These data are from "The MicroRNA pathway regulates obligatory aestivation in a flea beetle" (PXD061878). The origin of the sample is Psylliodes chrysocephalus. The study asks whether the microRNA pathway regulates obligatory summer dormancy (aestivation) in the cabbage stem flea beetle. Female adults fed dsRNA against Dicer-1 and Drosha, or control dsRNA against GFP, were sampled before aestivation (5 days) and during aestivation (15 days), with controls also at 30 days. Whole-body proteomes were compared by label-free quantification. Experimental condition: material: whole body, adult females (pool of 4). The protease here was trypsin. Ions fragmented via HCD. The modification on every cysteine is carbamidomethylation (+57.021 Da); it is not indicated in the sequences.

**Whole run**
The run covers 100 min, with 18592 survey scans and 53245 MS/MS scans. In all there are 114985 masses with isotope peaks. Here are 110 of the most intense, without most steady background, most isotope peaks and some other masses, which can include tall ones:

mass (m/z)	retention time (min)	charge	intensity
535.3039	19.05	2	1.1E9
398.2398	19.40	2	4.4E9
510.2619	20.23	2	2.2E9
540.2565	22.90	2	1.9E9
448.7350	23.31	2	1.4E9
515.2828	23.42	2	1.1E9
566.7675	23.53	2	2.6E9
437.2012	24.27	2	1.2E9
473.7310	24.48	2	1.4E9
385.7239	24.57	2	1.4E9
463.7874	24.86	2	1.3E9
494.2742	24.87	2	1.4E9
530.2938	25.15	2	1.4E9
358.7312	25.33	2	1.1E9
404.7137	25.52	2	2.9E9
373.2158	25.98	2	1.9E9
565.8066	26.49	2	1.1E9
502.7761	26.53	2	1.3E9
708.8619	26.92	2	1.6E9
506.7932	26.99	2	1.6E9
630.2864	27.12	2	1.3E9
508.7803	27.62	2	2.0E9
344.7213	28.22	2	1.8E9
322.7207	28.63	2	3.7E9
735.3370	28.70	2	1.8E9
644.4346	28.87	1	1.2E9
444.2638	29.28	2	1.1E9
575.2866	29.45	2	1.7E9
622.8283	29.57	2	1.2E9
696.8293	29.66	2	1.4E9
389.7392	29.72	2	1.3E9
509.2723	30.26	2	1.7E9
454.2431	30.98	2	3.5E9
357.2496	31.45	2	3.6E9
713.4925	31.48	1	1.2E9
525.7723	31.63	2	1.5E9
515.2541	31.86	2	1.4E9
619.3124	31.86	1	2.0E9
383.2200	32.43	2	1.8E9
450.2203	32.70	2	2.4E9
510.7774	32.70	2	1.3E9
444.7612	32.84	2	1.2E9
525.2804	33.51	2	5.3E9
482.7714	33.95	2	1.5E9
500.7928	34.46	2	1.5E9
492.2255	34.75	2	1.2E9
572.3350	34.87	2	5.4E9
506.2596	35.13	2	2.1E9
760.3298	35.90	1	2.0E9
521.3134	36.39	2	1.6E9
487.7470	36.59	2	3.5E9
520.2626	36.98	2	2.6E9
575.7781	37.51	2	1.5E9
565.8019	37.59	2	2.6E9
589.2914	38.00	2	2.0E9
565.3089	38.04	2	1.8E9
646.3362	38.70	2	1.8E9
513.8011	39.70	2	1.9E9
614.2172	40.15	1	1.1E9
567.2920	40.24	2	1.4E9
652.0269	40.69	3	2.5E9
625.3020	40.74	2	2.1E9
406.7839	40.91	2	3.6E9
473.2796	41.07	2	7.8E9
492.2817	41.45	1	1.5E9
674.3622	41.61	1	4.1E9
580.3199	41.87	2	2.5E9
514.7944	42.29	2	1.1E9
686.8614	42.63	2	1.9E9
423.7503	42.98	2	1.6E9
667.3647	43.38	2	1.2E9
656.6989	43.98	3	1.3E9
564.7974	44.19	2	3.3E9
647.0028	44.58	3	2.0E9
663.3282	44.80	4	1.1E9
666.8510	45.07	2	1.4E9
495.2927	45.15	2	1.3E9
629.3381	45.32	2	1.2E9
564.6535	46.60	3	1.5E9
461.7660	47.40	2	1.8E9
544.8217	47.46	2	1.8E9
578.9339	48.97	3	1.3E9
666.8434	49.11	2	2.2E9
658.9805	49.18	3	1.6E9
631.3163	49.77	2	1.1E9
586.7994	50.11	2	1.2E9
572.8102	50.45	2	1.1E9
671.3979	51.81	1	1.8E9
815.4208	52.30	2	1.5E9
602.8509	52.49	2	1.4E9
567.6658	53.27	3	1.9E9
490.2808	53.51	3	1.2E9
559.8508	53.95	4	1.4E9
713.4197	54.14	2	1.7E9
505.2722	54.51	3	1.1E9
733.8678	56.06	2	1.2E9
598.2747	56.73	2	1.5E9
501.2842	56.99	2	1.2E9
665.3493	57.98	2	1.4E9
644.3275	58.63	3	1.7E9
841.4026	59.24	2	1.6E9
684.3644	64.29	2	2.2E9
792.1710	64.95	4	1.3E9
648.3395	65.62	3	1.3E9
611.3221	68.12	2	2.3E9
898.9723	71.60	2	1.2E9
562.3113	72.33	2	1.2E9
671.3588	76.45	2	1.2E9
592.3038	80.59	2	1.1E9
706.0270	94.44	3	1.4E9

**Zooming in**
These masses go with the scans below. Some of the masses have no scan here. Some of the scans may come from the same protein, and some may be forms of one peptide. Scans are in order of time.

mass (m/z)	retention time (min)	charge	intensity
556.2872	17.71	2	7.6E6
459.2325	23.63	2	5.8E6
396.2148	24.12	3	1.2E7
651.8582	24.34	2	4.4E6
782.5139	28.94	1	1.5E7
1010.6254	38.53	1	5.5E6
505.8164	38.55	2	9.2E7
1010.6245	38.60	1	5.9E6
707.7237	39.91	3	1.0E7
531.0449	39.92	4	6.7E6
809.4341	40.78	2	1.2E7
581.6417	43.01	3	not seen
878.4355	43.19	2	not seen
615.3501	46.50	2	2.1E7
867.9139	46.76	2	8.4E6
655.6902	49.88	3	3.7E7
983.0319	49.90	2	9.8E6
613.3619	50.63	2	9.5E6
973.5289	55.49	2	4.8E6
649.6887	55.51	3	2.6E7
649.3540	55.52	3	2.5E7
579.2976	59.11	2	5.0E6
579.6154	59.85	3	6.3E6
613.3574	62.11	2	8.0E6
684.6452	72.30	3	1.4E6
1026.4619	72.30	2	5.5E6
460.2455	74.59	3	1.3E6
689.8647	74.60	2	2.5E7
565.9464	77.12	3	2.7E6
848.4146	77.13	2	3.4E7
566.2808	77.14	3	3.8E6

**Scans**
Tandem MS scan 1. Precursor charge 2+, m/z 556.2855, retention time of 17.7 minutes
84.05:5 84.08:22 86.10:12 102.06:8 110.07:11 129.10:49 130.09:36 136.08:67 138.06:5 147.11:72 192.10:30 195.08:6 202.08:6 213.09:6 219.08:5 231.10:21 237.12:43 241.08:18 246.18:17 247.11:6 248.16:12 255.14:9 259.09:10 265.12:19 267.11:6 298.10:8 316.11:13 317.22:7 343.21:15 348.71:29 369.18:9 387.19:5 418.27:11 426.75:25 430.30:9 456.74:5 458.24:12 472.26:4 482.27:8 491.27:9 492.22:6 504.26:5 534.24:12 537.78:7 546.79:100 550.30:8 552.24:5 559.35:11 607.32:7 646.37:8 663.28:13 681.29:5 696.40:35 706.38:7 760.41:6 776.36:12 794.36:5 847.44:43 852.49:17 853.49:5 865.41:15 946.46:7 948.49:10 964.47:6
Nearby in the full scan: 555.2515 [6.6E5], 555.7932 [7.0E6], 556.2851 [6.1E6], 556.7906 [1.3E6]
Marked peaks: 147.11 y1 +K, 248.16 y2 +T, 418.27 y4 +AV, 646.37 y6 +VE, 760.41 y7 +N, 847.44 y8 +S, 948.49 y9 +T, 265.12 b2 +YT, 129.10 y1-H2O, 130.09 y1-NH3, 247.11 b2-H2O, 237.12 a2, 84.05 E-H2O immonium, 84.08 K-NH3 immonium, 102.06 E immonium, 136.08 Y immonium
Best hit: YTSNVEAVTK
Probability correct: 0.99
Likely co-fragmented peptide: EEGVHELAVK/2 at m/z 555.79, with 246.18 y2, 259.09 b2, 316.11 b3, 317.22 y3, 430.30 y4, 552.24 b5, 681.29 b6, 696.40 y6, 852.49 y8, 964.47 b9

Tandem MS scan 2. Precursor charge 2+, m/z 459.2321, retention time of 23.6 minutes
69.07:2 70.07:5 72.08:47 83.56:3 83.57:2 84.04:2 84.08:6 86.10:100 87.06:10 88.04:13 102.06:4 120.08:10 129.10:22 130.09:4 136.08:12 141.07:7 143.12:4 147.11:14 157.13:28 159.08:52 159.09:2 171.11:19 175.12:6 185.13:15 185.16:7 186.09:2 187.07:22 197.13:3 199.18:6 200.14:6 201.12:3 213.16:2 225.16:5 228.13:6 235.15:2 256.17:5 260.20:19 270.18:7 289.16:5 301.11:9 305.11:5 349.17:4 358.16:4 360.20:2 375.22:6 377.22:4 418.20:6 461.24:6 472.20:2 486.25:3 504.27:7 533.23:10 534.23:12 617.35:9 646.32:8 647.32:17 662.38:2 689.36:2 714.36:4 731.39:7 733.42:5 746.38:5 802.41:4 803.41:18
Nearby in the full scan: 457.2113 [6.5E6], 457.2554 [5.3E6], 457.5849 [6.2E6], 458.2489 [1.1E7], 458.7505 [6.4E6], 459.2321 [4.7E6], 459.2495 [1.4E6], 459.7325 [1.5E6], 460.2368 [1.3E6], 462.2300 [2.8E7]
Marked peaks: 147.11 y1 +K, 260.20 y2 +I, 375.22 y3 +D, 504.27 y4 +E, 617.35 y5 +L, 731.39 y6 +N, 187.07 b2 +DA, 301.11 b3 +N, 129.10 y1-H2O, 130.09 y1-NH3, 486.25 y4-H2O, 714.36 y6-NH3, 88.04 a1, 159.08 a2, 186.09 internal-AN, 200.14 internal-NL-CO, 228.13 internal-NL, 358.16 internal-LED, 472.20 internal-NLED, 84.04 E-H2O immonium, 84.08 K-NH3 immonium, 86.10 L/I immonium, 87.06 N immonium, 102.06 E immonium
Best hit: DANLEDIK
Probability correct: 0.99

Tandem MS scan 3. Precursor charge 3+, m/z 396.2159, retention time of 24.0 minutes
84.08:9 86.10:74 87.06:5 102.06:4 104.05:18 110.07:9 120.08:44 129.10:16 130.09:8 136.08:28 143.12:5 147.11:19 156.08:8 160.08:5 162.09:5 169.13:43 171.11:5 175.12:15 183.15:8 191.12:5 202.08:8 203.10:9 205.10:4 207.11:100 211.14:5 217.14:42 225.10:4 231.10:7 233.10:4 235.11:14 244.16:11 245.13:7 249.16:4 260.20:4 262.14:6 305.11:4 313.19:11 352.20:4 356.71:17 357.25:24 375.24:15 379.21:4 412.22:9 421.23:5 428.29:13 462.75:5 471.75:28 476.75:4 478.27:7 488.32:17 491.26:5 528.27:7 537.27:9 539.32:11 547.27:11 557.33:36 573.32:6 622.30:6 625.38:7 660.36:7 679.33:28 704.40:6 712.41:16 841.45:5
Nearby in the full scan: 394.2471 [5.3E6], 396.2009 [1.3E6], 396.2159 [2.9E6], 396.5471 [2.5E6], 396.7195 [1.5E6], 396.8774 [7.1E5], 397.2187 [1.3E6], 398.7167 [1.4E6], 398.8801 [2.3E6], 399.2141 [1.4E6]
Marked peaks: 175.12 y1 +R, 375.24 y3 +SL, 488.32 y4 +I, 625.38 y5 +H, 313.19 y5++, 712.41 y6 +S, 356.71 y6++, 841.45 y7 +E, 421.23 y7++, 471.75 y8++ +T, 537.27 y9++ +M, 245.13 b2 +LM, 412.22 y7-H2O++, 462.75 y8-H2O++, 528.27 y9-H2O++, 217.14 a2, 86.10 L/I immonium, 102.06 E immonium, 104.05 M immonium, 110.07 H immonium
Best hit: LMTESHISLR
Probability correct: 0.90

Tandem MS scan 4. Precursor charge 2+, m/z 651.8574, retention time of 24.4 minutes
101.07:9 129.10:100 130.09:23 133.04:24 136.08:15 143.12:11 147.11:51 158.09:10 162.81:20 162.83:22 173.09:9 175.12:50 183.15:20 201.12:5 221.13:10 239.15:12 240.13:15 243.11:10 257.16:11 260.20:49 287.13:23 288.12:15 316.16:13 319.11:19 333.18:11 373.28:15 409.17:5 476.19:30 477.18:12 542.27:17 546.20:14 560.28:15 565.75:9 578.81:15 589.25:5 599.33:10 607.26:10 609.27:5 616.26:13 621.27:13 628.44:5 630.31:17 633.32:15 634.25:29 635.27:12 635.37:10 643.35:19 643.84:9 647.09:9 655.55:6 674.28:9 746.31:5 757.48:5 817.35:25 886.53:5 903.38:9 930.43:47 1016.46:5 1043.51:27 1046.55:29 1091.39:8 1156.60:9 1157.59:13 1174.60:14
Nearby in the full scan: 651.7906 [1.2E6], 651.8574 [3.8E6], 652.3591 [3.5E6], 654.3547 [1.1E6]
Marked peaks: 147.11 y1 +K, 260.20 y2 +L, 373.28 y3 +I, 628.44 y6 +AAL, 757.48 y7 +E, 886.53 y8 +E, 1046.55 y9 +C, 1174.60 y10 +Q, 257.16 b2 +KQ, 746.31 b6, 817.35 b7 +A, 409.17 b7++, 930.43 b8 +L, 1043.51 b9 +I, 1156.60 b10 +L, 578.81 b10++, 129.10 y1-H2O, 130.09 y1-NH3, 1157.59 y10-NH3, 239.15 b2-H2O, 240.13 b2-NH3, 643.35 p-NH3++, 101.07 Q immonium, 133.04 C(cam) immonium
Best hit: KQCEEAALILK
Probability correct: 0.99

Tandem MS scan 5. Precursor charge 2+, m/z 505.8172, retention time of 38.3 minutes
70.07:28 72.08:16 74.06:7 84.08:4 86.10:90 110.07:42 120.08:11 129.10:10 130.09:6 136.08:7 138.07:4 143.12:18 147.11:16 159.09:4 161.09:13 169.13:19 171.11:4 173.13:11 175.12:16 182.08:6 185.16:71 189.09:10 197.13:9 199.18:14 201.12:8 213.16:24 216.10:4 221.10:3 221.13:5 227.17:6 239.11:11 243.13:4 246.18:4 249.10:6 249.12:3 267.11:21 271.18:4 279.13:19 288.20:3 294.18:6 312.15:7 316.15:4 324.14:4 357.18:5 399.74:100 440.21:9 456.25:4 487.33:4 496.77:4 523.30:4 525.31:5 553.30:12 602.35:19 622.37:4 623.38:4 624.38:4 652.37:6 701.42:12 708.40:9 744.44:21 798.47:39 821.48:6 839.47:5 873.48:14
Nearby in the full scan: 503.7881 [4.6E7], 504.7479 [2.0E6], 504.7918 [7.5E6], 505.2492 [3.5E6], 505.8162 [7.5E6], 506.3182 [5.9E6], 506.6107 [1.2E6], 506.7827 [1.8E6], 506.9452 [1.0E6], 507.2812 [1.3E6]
Marked peaks: 147.11 y1 +K, 246.18 y2 +V, 487.33 y4 +QL, 602.35 y5 +D, 701.42 y6 +V, 798.47 y7 +P, 399.74 y7++, 213.16 b2 +IV, 652.37 b6, 129.10 y1-H2O, 130.09 y1-NH3, 185.16 a2, 169.13 internal-VP-CO, 197.13 internal-VP, 312.15 internal-PVD, 357.18 internal-DQL, 440.21 internal-PVDQ, 456.25 internal-VDQL, 553.30 internal-PVDQL, 70.07 P immonium, 72.08 V immonium, 84.08 K-NH3 immonium, 86.10 L/I immonium
Best hit: IVPVDQLVK
Probability correct: 0.99

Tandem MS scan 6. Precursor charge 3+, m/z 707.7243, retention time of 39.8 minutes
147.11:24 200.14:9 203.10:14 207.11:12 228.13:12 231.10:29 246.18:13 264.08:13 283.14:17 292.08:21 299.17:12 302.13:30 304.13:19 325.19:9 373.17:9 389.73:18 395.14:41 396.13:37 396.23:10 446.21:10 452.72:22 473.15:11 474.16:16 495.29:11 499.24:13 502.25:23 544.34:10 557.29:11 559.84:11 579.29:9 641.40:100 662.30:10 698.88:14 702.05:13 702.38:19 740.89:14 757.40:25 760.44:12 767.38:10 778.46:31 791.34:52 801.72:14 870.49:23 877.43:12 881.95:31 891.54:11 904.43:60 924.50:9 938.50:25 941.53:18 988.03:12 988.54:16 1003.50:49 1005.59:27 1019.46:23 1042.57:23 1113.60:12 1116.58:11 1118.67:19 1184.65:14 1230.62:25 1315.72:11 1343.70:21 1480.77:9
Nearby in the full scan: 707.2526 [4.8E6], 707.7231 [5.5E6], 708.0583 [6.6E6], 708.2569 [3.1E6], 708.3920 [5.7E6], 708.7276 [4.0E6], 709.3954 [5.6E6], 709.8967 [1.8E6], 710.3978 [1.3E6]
Marked peaks: 147.11 y1 +K, 246.18 y2 +V, 544.34 y5 +GQI, 641.40 y6 +P, 778.46 y7 +H, 389.73 y7++, 891.54 y8 +I, 1005.59 y9 +N, 1118.67 y10 +L, 559.84 y10++, 499.24 b4, 662.30 b5 +Y, 791.34 b6 +E, 904.43 b7 +L, 452.72 b7++, 1003.50 b8 +V, 502.25 b8++, 1116.58 b9 +L, 1230.62 b10 +N, 1343.70 b11 +I, 1480.77 b12 +H, 740.89 b12++, 881.95 b15++ +PGQ, 938.50 b16++ +I, 988.03 b17++ +V, 1315.72 a11, 702.05 p-NH3+++, 200.14 internal-LN-CO, 228.13 internal-LN, 283.14 internal-PGQ, 299.17 internal-GQI, 396.23 internal-PGQI, 495.29 internal-PGQIV, 702.38 p-NH3+++ 13C, 988.54 b17++ 13C
Best hit: RNNNYELVLNIHPGQIVK
Probability correct: 0.99

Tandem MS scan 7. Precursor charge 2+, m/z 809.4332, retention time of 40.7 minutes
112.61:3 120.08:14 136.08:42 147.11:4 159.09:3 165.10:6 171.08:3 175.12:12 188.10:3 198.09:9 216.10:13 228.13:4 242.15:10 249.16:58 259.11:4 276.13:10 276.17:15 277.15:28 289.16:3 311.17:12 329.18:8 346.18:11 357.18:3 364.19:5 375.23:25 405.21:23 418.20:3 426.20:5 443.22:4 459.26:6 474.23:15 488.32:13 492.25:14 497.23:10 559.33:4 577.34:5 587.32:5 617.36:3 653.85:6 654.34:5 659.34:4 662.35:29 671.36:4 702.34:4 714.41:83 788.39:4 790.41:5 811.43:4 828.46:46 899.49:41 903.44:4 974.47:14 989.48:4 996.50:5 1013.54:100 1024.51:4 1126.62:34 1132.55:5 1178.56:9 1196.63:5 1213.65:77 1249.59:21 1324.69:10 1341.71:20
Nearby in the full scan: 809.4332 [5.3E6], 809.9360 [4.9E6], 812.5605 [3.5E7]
Marked peaks: 175.12 y1 +R, 276.17 y2 +T, 375.23 y3 +V, 488.32 y4 +I, 617.36 y5 +E, 714.41 y6 +P, 828.46 y7 +N, 899.49 y8 +A, 1013.54 y9 +N, 1126.62 y10 +L, 1213.65 y11 +S, 1341.71 y12 +Q, 671.36 y12++, 277.15 b2 +YL, 405.21 b3 +Q, 492.25 b4 +S, 790.41 b7 +LNA, 811.43 y7-NH3, 996.50 y9-NH3, 1196.63 y11-NH3, 662.35 y12-H2O++, 474.23 b4-H2O, 587.32 b5-H2O, 702.34 b6-NH3, 1324.69 b12-H2O, 249.16 a2, 188.10 internal-QS-CO, 198.09 internal-QS-H2O, 216.10 internal-QS, 228.13 internal-LN, 242.15 internal-LQ, 311.17 internal-LQS-H2O, 329.18 internal-LQS, 136.08 Y immonium
Best hit: YLQSLNANPEIVTR
Probability correct: 0.99

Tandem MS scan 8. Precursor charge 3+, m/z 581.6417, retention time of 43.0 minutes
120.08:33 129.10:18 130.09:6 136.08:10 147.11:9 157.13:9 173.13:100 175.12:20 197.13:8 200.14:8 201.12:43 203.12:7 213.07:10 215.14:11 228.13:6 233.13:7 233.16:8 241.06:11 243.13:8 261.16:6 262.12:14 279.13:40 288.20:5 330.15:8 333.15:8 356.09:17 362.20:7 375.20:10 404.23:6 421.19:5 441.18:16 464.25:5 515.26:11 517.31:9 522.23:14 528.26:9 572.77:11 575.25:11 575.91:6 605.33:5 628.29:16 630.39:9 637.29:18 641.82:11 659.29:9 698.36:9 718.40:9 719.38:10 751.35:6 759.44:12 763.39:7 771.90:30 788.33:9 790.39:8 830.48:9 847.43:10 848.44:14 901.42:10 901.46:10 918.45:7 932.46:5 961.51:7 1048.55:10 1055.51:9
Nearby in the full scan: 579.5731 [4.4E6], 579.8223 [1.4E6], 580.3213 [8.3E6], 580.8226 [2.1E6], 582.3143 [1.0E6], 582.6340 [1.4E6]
Marked peaks: 147.11 y1 +K, 362.20 y3 +NT, 790.39 y7, 918.45 y8 +Q, 1055.51 y9 +H, 528.26 y9++, 641.82 y11++ +NL, 698.36 y12++ +L, 771.90 y13++ +F, 201.12 b2 +TV, 129.10 y1-H2O, 130.09 y1-NH3, 901.42 y8-NH3, 763.39 y13-NH3++, 404.23 b7-H2O++, 173.13 a2, 375.20 internal-FLN, 120.08 F immonium
Best hit: TVFLNLHQALEDNTK
Probability correct: 0.99

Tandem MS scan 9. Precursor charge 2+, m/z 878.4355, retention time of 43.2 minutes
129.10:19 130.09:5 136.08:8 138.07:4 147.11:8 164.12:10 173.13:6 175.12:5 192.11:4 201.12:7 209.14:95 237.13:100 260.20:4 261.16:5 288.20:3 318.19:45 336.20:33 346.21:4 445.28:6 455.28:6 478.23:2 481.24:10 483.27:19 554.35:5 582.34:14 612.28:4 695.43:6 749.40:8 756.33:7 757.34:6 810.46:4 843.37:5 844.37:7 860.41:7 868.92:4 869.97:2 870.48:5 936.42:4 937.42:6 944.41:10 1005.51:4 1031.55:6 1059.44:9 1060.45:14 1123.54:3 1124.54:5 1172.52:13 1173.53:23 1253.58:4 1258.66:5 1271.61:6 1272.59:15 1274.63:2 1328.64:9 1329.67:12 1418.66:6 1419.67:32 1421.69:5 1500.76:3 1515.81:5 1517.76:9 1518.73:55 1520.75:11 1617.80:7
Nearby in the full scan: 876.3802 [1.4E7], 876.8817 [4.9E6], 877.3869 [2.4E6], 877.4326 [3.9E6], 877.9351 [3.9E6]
Marked peaks: 147.11 y1 +K, 261.16 y2 +N, 481.24 y4 +YG, 612.28 y5 +M, 756.33 y7 +GS, 843.37 y8 +S, 944.41 y9 +T, 1059.44 y10 +D, 1172.52 y11 +L, 1271.61 y12 +V, 1418.66 y13 +F, 1517.76 y14 +V, 237.13 b2 +HV, 336.20 b3 +V, 483.27 b4 +F, 582.34 b5 +V, 695.43 b6 +L, 810.46 b7 +D, 129.10 y1-H2O, 130.09 y1-NH3, 1253.58 y12-H2O, 318.19 b3-H2O, 209.14 a2, 455.28 a4, 554.35 a5, 868.92 p-NH3++, 346.21 internal-VVF, 445.28 internal-VVFV, 136.08 Y immonium, 844.37 y8 13C, 1060.45 y10 13C, 1173.53 y11 13C, 1419.67 y13 13C
Best hit: HVVFVLDTSGSMYGNK via the M+2 peak
Probability correct: 0.99

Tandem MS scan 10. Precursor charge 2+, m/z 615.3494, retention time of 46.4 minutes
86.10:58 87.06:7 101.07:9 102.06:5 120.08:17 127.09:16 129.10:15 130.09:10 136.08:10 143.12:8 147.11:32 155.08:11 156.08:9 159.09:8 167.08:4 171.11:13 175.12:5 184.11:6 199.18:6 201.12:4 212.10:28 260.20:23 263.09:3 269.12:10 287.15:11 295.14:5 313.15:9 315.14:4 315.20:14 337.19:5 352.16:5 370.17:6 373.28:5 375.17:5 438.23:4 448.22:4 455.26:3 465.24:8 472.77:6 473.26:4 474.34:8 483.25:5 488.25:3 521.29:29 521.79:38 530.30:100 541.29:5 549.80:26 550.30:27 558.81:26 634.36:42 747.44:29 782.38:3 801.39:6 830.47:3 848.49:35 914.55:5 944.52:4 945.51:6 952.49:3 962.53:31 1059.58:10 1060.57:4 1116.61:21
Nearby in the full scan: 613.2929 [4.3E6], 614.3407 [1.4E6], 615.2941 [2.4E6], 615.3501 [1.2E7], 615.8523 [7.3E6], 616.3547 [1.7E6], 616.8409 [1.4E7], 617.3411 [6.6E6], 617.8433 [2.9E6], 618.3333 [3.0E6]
Marked peaks: 147.11 y1 +K, 260.20 y2 +L, 373.28 y3 +I, 634.36 y5 +CT, 747.44 y6 +I, 848.49 y7 +T, 962.53 y8 +N, 1059.58 y9 +P, 530.30 y9++, 1116.61 y10 +G, 558.81 y10++, 171.11 b2 +IG, 483.25 b5 +PNT, 129.10 y1-H2O, 130.09 y1-NH3, 830.47 y7-H2O, 944.52 y8-H2O, 945.51 y8-NH3, 472.77 y8-H2O++, 473.26 y8-NH3++, 521.29 y9-H2O++, 521.79 y9-NH3++, 549.80 y10-H2O++, 550.30 y10-NH3++, 465.24 b5-H2O, 952.49 b9-H2O, 143.12 a2, 127.09 internal-GP-CO, 155.08 internal-GP, 184.11 internal-PN-CO, 212.10 internal-PN, 269.12 internal-GPN, 295.14 internal-PNT-H2O, 313.15 internal-PNT, 370.17 internal-GPNT, 375.17 internal-TIC, 488.25 internal-ICTI, 86.10 L/I immonium, 87.06 N immonium
Best hit: IGPNTICTILK
Probability correct: 0.99

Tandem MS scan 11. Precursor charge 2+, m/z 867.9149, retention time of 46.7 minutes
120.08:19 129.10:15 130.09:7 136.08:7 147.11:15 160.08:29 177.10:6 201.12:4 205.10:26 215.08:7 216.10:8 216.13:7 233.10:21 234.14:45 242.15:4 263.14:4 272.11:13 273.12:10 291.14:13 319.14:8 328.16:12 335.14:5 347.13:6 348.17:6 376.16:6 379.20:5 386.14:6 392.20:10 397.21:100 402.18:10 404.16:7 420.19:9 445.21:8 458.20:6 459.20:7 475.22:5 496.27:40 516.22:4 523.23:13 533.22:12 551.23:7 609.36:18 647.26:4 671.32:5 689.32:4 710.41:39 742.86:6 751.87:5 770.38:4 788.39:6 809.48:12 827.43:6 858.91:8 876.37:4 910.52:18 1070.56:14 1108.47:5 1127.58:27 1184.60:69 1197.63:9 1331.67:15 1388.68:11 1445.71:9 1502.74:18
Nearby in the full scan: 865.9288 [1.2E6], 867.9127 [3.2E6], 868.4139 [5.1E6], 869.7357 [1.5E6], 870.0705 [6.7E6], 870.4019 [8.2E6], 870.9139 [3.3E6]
Marked peaks: 147.11 y1 +K, 234.14 y2 +S, 397.21 y3 +Y, 496.27 y4 +V, 609.36 y5 +L, 710.41 y6 +T, 809.48 y7 +V, 910.52 y8 +T, 1070.56 y9 +C, 1127.58 y10 +G, 1184.60 y11 +G, 1331.67 y12 +F, 1388.68 y13 +G, 1445.71 y14 +G, 1502.74 y15 +G, 751.87 y15++, 233.10 b2 +MT, 347.13 b4 +GG, 404.16 b5 +G, 551.23 b6 +F, 129.10 y1-H2O, 130.09 y1-NH3, 216.13 y2-H2O, 379.20 y3-H2O, 742.86 y15-H2O++, 215.08 b2-H2O, 272.11 b3-H2O, 533.22 b6-H2O, 647.26 b8-H2O, 205.10 a2, 376.16 a5, 523.23 a6, 858.91 p-H2O++, 201.12 internal-TV, 216.10 internal-TGG, 263.14 internal-VY, 273.12 internal-TGGG, 319.14 internal-GGGF, 120.08 F immonium, 136.08 Y immonium
Best hit: MTGGGFGGCTVTLVYSK
Probability correct: 0.99

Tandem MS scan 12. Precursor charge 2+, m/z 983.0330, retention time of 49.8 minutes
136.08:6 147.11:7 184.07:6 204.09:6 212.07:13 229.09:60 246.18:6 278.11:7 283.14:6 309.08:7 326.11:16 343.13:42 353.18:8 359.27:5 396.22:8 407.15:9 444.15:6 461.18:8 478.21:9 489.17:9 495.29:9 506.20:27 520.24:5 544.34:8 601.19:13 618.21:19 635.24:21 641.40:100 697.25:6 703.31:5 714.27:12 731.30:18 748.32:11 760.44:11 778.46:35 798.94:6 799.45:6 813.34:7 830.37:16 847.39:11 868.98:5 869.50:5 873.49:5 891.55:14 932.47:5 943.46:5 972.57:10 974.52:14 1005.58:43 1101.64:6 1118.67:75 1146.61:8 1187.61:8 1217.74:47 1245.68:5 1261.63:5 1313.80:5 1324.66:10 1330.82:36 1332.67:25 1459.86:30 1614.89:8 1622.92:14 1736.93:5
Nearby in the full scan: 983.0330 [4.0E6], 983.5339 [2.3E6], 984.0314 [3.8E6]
Relative to scan 6, this peptide measures about 156.10 Da lighter. The peaks in common include that scan's y1, y2, y5, y6, y7, y8, y9 and y10. Shifted by that mass: that scan's b4 to 343.13 (b3 here), b5 to 506.20 (b4 here), b6 to 635.24 (b5 here), b7 to 748.32 (b6 here), b8 to 847.39 (b7 here).
Marked peaks: 147.11 y1 +K, 246.18 y2 +V, 359.27 y3 +I, 544.34 y5 +GQ, 641.40 y6 +P, 778.46 y7 +H, 891.55 y8 +I, 1005.58 y9 +N, 1118.67 y10 +L, 1217.74 y11 +V, 1330.82 y12 +L, 1459.86 y13 +E, 1622.92 y14 +Y, 868.98 y15++ +N, 229.09 b2 +NN, 343.13 b3 +N, 506.20 b4 +Y, 635.24 b5 +E, 748.32 b6 +L, 847.39 b7 +V, 1187.61 b10 +LNI, 1324.66 b11 +H, 1101.64 y10-NH3, 1313.80 y12-NH3, 212.07 b2-NH3, 326.11 b3-NH3, 489.17 b4-NH3, 618.21 b5-NH3, 731.30 b6-NH3, 830.37 b7-NH3, 943.46 b8-NH3, 478.21 a4, 974.52 p-NH3++, 278.11 internal-NY, 283.14 internal-PGQ, 396.22 internal-PGQI, 407.15 internal-NYE, 495.29 internal-PGQIV, 520.24 internal-NYEL, 136.08 Y immonium
Best hit: NNNYELVLNIHPGQIVK
Probability correct: 0.99

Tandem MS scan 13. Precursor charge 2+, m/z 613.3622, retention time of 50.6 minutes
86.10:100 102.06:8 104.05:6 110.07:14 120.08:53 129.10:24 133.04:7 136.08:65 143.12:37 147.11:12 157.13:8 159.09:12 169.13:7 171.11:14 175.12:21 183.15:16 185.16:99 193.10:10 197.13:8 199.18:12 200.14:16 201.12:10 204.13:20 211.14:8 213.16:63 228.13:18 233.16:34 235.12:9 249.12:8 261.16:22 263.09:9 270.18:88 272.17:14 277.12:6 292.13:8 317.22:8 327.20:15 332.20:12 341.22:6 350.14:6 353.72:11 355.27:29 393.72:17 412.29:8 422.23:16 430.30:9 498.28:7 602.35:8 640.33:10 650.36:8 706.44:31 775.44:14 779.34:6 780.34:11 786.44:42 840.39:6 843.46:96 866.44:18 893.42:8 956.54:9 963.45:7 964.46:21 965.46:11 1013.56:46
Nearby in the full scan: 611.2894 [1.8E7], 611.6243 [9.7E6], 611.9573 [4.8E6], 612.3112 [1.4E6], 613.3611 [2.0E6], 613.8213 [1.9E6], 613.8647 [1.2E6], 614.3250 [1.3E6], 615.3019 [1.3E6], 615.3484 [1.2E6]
Marked peaks: 147.11 y1 +K, 204.13 y2 +G, 317.22 y3 +I, 430.30 y4 +L, 602.35 y6 +GD, 786.44 y8 +PS, 393.72 y8++, 843.46 y9 +G, 422.23 y9++, 956.54 y10 +I, 1013.56 y11 +G, 213.16 b2 +VL, 270.18 b3 +G, 129.10 y1-H2O, 412.29 y4-H2O, 498.28 y11-H2O++, 185.16 a2, 143.12 internal-LG-CO, 171.11 internal-LG, 228.13 internal-GIG, 341.22 internal-LGIG, 86.10 L/I immonium
Best hit: VLGIGPSGDLIGK
Probability correct: 0.99

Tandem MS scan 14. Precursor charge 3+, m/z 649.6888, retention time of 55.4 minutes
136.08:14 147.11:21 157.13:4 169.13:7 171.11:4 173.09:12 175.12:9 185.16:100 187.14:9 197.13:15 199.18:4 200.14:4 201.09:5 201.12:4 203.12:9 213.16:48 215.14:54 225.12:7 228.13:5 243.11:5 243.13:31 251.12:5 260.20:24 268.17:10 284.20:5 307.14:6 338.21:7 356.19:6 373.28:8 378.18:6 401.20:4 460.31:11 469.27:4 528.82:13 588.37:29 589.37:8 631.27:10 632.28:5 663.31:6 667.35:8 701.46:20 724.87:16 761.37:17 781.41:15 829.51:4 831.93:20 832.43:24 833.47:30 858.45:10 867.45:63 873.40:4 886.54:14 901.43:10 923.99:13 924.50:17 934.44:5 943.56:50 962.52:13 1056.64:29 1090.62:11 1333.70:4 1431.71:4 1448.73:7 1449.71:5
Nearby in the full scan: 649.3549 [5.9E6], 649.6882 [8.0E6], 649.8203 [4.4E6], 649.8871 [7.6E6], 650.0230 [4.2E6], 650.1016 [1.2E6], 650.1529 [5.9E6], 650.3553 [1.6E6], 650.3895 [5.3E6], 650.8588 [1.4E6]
Marked peaks: 147.11 y1 +K, 260.20 y2 +L, 373.28 y3 +L, 187.14 y3++, 460.31 y4 +S, 833.47 y7 +PFE, 962.52 y8 +E, 1090.62 y9 +K, 1333.70 y11 +NE, 667.35 y11++, 1448.73 y12 +D, 724.87 y12++, 781.41 y13++ +I, 831.93 y14++ +T, 867.45 y15++ +A, 923.99 y16++ +L, 213.16 b2 +VL, 284.20 b3 +A, 1431.71 y12-NH3, 858.45 y15-H2O++, 185.16 a2, 173.09 internal-AT, 197.13 internal-TI-H2O, 201.12 internal-SL, 215.14 internal-TI, 401.20 internal-ATID, 832.43 y14++ 13C, 924.50 y16++ 13C
Best hit: VLATIDNEKEPFESLLK via the M+1 peak
Probability correct: 0.99

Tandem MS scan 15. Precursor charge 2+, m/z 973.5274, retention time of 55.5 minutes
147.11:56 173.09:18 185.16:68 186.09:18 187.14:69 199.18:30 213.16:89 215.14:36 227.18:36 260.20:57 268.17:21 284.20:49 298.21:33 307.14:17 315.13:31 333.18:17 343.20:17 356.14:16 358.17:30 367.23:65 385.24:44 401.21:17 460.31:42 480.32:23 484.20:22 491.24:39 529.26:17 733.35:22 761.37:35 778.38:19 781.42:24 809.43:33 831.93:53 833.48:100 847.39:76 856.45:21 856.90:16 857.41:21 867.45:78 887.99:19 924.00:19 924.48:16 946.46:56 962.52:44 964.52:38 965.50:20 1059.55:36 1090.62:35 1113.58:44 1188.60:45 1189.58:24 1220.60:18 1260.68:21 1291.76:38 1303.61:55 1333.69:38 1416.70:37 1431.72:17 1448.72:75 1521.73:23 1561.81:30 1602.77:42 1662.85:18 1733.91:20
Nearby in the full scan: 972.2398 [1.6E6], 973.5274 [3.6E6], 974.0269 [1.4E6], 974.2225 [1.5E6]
Marked peaks: 147.11 y1 +K, 260.20 y2 +L, 460.31 y4 +SL, 833.48 y7 +PFE, 962.52 y8 +E, 1090.62 y9 +K, 1333.69 y11 +NE, 1448.72 y12 +D, 1561.81 y13 +I, 781.42 y13++, 1662.85 y14 +T, 831.93 y14++, 1733.91 y15 +A, 867.45 y15++, 924.00 y16++ +L, 213.16 b2 +VL, 284.20 b3 +A, 385.24 b4 +T, 856.45 b8, 1113.58 b10 +KE, 367.23 b4-H2O, 480.32 b5-H2O, 778.38 b14-H2O++, 185.16 a2, 964.52 p-H2O++, 173.09 internal-AT, 187.14 internal-TI-CO, 199.18 internal-LL-CO, 215.14 internal-TI, 227.18 internal-LL, 401.21 internal-ATID
Best hit: VLATIDNEKEPFESLLK
Probability correct: 0.99

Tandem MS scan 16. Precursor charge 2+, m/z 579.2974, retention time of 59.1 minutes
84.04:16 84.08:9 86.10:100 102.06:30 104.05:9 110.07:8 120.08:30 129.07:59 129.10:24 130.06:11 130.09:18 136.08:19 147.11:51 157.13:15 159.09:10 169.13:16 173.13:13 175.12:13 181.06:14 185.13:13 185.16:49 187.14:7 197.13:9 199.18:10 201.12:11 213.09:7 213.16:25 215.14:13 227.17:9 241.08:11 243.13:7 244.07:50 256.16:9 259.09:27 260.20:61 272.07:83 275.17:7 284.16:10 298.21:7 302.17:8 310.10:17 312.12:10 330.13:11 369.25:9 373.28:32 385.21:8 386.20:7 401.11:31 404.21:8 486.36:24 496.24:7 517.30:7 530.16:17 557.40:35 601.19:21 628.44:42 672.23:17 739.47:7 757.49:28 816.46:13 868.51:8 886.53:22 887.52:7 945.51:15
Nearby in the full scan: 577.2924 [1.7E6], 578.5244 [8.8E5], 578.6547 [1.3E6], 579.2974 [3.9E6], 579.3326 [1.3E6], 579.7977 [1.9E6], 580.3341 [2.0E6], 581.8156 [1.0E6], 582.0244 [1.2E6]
Against scan 4, the neutral mass is about 145.12 Da lighter. Recurring here: scan 4's y1, y2, y3, y6, y7 and y8. Moved by the same mass: that scan's b6 to 601.19 (b5 here), b7 to 672.23 (b6 here).
Marked peaks: 147.11 y1 +K, 260.20 y2 +L, 373.28 y3 +I, 486.36 y4 +L, 557.40 y5 +A, 628.44 y6 +A, 757.49 y7 +E, 886.53 y8 +E, 272.07 b2 +(-17.03)-QC, 401.11 b3 +E, 530.16 b4 +E, 601.19 b5 +A, 672.23 b6 +A, 129.10 y1-H2O, 130.09 y1-NH3, 739.47 y7-H2O, 868.51 y8-H2O, 84.04 a1, 244.07 a2, 157.13 internal-AL-CO, 185.13 internal-AL, 199.18 internal-LI-CO, 227.17 internal-LI, 241.08 internal-EE-H2O, 256.16 internal-AAL, 259.09 internal-EE, 298.21 internal-ALI, 312.12 internal-EEA-H2O, 330.13 internal-EEA, 369.25 internal-AALI, 385.21 internal-EAAL, 84.08 K-NH3 immonium, 86.10 L/I immonium, 102.06 E immonium
Best hit: (-17.03)-QCEEAALILK
Probability correct: 0.99

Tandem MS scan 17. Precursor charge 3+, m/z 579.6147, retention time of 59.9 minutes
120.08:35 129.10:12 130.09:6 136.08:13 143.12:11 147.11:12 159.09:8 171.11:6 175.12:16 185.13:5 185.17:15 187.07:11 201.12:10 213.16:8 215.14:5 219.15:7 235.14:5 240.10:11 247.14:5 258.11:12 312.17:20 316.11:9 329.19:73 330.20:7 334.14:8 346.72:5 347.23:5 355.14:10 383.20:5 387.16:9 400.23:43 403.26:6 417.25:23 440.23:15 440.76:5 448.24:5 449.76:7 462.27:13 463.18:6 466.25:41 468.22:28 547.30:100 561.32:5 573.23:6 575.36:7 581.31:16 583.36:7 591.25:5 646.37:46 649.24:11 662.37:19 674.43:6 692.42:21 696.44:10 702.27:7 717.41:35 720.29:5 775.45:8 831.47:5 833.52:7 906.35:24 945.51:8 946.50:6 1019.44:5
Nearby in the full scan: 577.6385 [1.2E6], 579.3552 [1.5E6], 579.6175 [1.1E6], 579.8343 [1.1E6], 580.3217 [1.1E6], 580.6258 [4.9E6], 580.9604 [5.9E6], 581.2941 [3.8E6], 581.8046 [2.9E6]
Marked peaks: 175.12 y1 +R, 329.19 y3 +PG, 400.23 y4 +A, 547.30 y5 +F, 646.37 y6 +V, 717.41 y7 +A, 945.51 y9 +DI, 258.11 b2 +EQ, 591.25 b5 +FGE, 720.29 b6 +E, 906.35 b8 +AD, 1019.44 b9 +I, 312.17 y3-NH3, 383.20 y4-NH3, 240.10 b2-H2O, 387.16 b3-H2O, 573.23 b5-H2O, 702.27 b6-H2O, 143.12 internal-AV-CO, 171.11 internal-AV, 185.13 internal-IA, 187.07 internal-GE, 219.15 internal-VF-CO, 247.14 internal-VF, 316.11 internal-GEE, 334.14 internal-FGE, 463.18 internal-FGEE, 120.08 F immonium
Best hit: EQFGEEADIAVFAPGR via the M+1 peak
Probability correct: 0.99

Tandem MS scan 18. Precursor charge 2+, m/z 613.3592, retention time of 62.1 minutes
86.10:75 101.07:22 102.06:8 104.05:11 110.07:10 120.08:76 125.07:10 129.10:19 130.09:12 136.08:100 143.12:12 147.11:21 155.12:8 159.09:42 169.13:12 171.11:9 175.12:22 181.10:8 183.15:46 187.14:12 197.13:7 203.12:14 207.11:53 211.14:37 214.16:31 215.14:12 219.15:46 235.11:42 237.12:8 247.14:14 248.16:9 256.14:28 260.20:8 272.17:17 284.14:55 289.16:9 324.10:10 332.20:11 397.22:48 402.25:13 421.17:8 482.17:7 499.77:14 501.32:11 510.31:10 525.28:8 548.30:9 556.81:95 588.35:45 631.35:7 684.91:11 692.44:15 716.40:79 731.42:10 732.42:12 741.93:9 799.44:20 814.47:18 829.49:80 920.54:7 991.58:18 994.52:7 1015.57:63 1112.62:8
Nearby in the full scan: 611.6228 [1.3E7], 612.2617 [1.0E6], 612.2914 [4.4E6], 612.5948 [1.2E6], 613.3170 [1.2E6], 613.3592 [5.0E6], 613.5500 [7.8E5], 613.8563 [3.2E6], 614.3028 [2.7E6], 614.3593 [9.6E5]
Marked peaks: 175.12 y1 +R, 289.16 y2 +N, 402.25 y3 +L, 501.32 y4 +V, 588.35 y5 +S, 716.40 y6 +Q, 829.49 y7 +L, 1015.57 y8 +W, 1112.62 y9 +P, 556.81 y9++, 211.14 b2 +LP, 397.22 b3 +W, 510.31 b4 +L, 499.77 y8-NH3++, 548.30 y9-NH3++, 183.15 a2, 256.14 internal-PW-CO, 284.14 internal-PW, 525.28 internal-PWLQ, 86.10 L/I immonium, 101.07 Q immonium, 159.09 W immonium
Best hit: LPWLQSVLNR
Probability correct: 0.99

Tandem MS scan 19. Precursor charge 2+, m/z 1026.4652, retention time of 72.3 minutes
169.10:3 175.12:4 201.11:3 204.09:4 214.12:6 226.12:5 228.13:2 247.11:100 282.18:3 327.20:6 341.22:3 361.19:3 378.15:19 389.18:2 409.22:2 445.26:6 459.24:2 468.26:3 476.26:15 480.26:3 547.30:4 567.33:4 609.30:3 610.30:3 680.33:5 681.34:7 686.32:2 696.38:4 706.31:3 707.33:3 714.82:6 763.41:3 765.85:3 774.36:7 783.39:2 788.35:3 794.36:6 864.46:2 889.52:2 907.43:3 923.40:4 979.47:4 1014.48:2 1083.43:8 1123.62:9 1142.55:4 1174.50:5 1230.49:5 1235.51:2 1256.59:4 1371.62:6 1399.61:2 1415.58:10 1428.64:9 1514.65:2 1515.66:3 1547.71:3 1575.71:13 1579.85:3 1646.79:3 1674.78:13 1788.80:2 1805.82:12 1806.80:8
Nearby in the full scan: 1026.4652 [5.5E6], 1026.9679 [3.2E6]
Marked peaks: 247.11 y2 +PM, 378.15 y3 +M, 214.12 b2 +VN, 327.20 b3 +L, 763.41 b7, 864.46 b8 +T, 1142.55 b10 +DY, 1256.59 b11 +N, 1371.62 b12 +D, 686.32 b12++, 1428.64 b13 +G, 714.82 b13++, 1575.71 b14 +F, 788.35 b14++, 1674.78 b15 +V, 1805.82 b16 +M, 706.31 b13-NH3++, 1788.80 b16-NH3, 1547.71 a14, 1646.79 a15, 228.13 internal-NL, 341.22 internal-NLI
Best hit: VNLIGEHTDYNDGFVMPM
Probability correct: 0.99

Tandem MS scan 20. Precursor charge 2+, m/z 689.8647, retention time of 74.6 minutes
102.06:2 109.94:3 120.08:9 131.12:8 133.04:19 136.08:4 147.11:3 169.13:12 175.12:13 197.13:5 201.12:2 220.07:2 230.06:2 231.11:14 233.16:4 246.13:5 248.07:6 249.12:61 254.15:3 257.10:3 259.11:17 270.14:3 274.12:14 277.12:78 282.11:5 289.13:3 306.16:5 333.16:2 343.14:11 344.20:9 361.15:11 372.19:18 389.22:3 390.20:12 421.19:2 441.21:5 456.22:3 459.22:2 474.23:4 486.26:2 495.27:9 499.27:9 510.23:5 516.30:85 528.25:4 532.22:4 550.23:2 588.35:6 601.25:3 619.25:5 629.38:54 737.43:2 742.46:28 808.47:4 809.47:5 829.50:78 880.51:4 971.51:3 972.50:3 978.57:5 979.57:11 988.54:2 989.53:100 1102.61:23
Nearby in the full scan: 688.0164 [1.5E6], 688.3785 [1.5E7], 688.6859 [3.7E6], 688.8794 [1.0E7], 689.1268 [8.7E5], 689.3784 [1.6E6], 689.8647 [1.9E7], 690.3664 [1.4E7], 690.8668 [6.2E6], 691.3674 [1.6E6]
Marked peaks: 175.12 y1 +R, 306.16 y2 +M, 516.30 y4 +PI, 629.38 y5 +L, 742.46 y6 +I, 829.50 y7 +S, 989.53 y8 +C, 495.27 y8++, 1102.61 y9 +I, 277.12 b2 +EF, 390.20 b3 +I, 550.23 b4 +C, 289.13 y2-NH3, 499.27 y4-NH3, 971.51 y8-H2O, 972.50 y8-NH3, 486.26 y8-H2O++, 259.11 b2-H2O, 372.19 b3-H2O, 532.22 b4-H2O, 619.25 b5-H2O, 102.06 a1, 249.12 a2, 201.12 internal-SI, 220.07 internal-CS-CO, 230.06 internal-CS-H2O, 246.13 internal-IC-CO, 248.07 internal-CS, 274.12 internal-IC, 343.14 internal-ICS-H2O, 361.15 internal-ICS, 421.19 internal-FIC, 120.08 F immonium, 133.04 C(cam) immonium
Best hit: EFICSILPIMR
Probability correct: 0.99

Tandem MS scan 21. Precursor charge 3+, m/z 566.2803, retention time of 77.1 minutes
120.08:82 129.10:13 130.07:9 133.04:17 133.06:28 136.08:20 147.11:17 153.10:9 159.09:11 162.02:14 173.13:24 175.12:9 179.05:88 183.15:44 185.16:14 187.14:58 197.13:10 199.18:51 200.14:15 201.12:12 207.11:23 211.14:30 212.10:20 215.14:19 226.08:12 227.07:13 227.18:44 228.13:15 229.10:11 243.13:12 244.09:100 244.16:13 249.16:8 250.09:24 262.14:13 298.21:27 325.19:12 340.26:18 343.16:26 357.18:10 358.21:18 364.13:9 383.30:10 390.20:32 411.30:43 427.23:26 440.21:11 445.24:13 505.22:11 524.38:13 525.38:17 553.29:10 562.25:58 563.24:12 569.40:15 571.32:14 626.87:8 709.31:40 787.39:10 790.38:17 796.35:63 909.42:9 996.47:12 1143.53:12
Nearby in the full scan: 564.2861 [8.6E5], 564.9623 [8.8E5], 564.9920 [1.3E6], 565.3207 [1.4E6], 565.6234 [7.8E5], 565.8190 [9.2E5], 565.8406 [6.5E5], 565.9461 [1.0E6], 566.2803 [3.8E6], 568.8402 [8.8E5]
Marked peaks: 147.11 y1 +K, 262.14 y2 +D, 390.20 y4 +GA, 505.22 y5 +D, 562.25 y6 +G, 709.31 y7 +F, 796.35 y8 +S, 909.42 y9 +L, 996.47 y10 +S, 1143.53 y11 +F, 244.09 b2 +DQ, 343.16 b3 +V, 440.21 b4 +P, 553.29 b5 +I, 787.39 b7 +FS, 129.10 y1-H2O, 226.08 b2-H2O, 227.07 b2-NH3, 325.19 internal-QVP, 358.21 internal-PIF, 445.24 internal-PIFS, 120.08 F immonium
Best hit: DQVPIFSLSFGDGADK via the M+1 peak
Probability correct: 0.99

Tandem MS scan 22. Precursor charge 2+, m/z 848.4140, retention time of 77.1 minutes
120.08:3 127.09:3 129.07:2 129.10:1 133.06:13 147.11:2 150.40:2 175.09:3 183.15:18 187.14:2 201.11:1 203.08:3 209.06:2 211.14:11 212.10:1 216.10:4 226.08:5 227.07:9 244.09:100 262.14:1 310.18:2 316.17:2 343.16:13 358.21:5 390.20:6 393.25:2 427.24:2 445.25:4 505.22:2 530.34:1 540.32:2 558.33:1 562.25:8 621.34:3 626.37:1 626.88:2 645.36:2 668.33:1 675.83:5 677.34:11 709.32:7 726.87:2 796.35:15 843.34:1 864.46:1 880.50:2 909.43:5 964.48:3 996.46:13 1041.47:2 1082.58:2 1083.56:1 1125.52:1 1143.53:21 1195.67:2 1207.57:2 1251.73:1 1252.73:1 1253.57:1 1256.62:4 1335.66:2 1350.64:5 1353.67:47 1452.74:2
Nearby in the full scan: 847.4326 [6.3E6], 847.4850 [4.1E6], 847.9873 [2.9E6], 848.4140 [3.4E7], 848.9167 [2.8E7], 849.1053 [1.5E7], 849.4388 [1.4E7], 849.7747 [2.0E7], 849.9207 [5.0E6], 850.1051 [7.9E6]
Marked peaks: 147.11 y1 +K, 262.14 y2 +D, 390.20 y4 +GA, 505.22 y5 +D, 562.25 y6 +G, 709.32 y7 +F, 796.35 y8 +S, 909.43 y9 +L, 996.46 y10 +S, 1143.53 y11 +F, 1256.62 y12 +I, 1353.67 y13 +P, 677.34 y13++, 1452.74 y14 +V, 726.87 y14++, 244.09 b2 +DQ, 343.16 b3 +V, 129.10 y1-H2O, 1125.52 y11-H2O, 1335.66 y13-H2O, 668.33 y13-H2O++, 226.08 b2-H2O, 227.07 b2-NH3, 216.10 a2, 129.07 internal-GA, 183.15 internal-PI-CO, 211.14 internal-PI, 358.21 internal-PIF, 445.25 internal-PIFS, 558.33 internal-PIFSL, 645.36 internal-PIFSLS, 120.08 F immonium
Best hit: DQVPIFSLSFGDGADK
Probability correct: 0.99

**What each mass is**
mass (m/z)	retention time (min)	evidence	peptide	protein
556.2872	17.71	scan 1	YTSNVEAVTK	Inter-alpha-trypsin inhibitor heavy chain H4-like (A0A9P0D959)
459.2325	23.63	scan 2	DANLEDIK	Galactokinase (A0A9P0GC15)
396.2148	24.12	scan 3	LMTESHISLR	Galactokinase (A0A9P0GC15)
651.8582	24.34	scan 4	KQCEEAALILK	Galactokinase (A0A9P0GC15)
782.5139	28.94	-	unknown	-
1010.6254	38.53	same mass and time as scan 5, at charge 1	IVPVDQLVK	Galactokinase (A0A9P0GC15)
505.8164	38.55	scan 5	IVPVDQLVK	Galactokinase (A0A9P0GC15)
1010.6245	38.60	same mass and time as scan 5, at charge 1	IVPVDQLVK	Galactokinase (A0A9P0GC15)
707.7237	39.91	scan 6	RNNNYELVLNIHPGQIVK	Inter-alpha-trypsin inhibitor heavy chain H4-like (A0A9P0D959)
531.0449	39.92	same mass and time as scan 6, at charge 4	RNNNYELVLNIHPGQIVK	Inter-alpha-trypsin inhibitor heavy chain H4-like (A0A9P0D959)
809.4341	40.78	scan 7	YLQSLNANPEIVTR	Galactokinase (A0A9P0GC15)
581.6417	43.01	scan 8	TVFLNLHQALEDNTK	Uncharacterized protein (A0A9P0CIP7)
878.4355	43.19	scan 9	HVVFVLDTSGSMYGNK via the M+2 peak	Inter-alpha-trypsin inhibitor heavy chain H4-like (A0A9P0D959)
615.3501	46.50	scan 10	IGPNTICTILK	Uncharacterized protein (A0A9P0CIP7)
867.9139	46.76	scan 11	MTGGGFGGCTVTLVYSK	Galactokinase (A0A9P0GC15)
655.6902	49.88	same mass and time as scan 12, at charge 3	NNNYELVLNIHPGQIVK	Inter-alpha-trypsin inhibitor heavy chain H4-like (A0A9P0D959)
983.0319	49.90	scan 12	NNNYELVLNIHPGQIVK	Inter-alpha-trypsin inhibitor heavy chain H4-like (A0A9P0D959)
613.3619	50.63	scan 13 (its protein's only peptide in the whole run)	VLGIGPSGDLIGK	Uncharacterized protein (A0A9P0CXT4) (rests on one peptide)
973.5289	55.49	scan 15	VLATIDNEKEPFESLLK	Inter-alpha-trypsin inhibitor heavy chain H4-like (A0A9P0D959)
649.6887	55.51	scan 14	VLATIDNEKEPFESLLK via the M+1 peak	Inter-alpha-trypsin inhibitor heavy chain H4-like (A0A9P0D959)
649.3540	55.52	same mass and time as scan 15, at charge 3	VLATIDNEKEPFESLLK	Inter-alpha-trypsin inhibitor heavy chain H4-like (A0A9P0D959)
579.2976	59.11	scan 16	(-17.03)-QCEEAALILK	Galactokinase (A0A9P0GC15)
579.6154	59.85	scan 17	EQFGEEADIAVFAPGR via the M+1 peak	Galactokinase (A0A9P0GC15)
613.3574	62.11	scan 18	LPWLQSVLNR	Inter-alpha-trypsin inhibitor heavy chain H4-like (A0A9P0D959)
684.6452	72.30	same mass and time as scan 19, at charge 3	VNLIGEHTDYNDGFVMPM	Galactokinase (A0A9P0GC15)
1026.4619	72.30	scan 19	VNLIGEHTDYNDGFVMPM	Galactokinase (A0A9P0GC15)
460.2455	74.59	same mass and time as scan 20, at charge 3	EFICSILPIMR	Uncharacterized protein (A0A9P0CIP7)
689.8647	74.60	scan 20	EFICSILPIMR	Uncharacterized protein (A0A9P0CIP7)
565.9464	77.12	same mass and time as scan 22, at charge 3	DQVPIFSLSFGDGADK	Inter-alpha-trypsin inhibitor heavy chain H4-like (A0A9P0D959)
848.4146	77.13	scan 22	DQVPIFSLSFGDGADK	Inter-alpha-trypsin inhibitor heavy chain H4-like (A0A9P0D959)
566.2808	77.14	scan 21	DQVPIFSLSFGDGADK via the M+1 peak	Inter-alpha-trypsin inhibitor heavy chain H4-like (A0A9P0D959)

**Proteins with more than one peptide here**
- Scans 1, 6, 9, 12, 14, 15, 18, 21 and 22: 7 peptides of Inter-alpha-trypsin inhibitor heavy chain H4-like (PSYICH_LOCUS14615, A0A9P0D959). These scans cover residues 196-213, 328-343, 384-400, 491-506, 552-561 and 782-791 of its 881 residues.
- Scans 2, 3, 4, 5, 7, 11, 16, 17 and 19: 9 peptides of Galactokinase (PSYICH_LOCUS10399, A0A9P0GC15). These scans cover residues 5-13, 21-54, 246-256, 262-283, 312-321 and 349-365 of its 397 residues.
- Scans 8, 10 and 20: 3 peptides of Uncharacterized protein (PSYICH_LOCUS2424, A0A9P0CIP7). These scans cover residues 85-95, 180-190 and 208-222 of its 233 residues.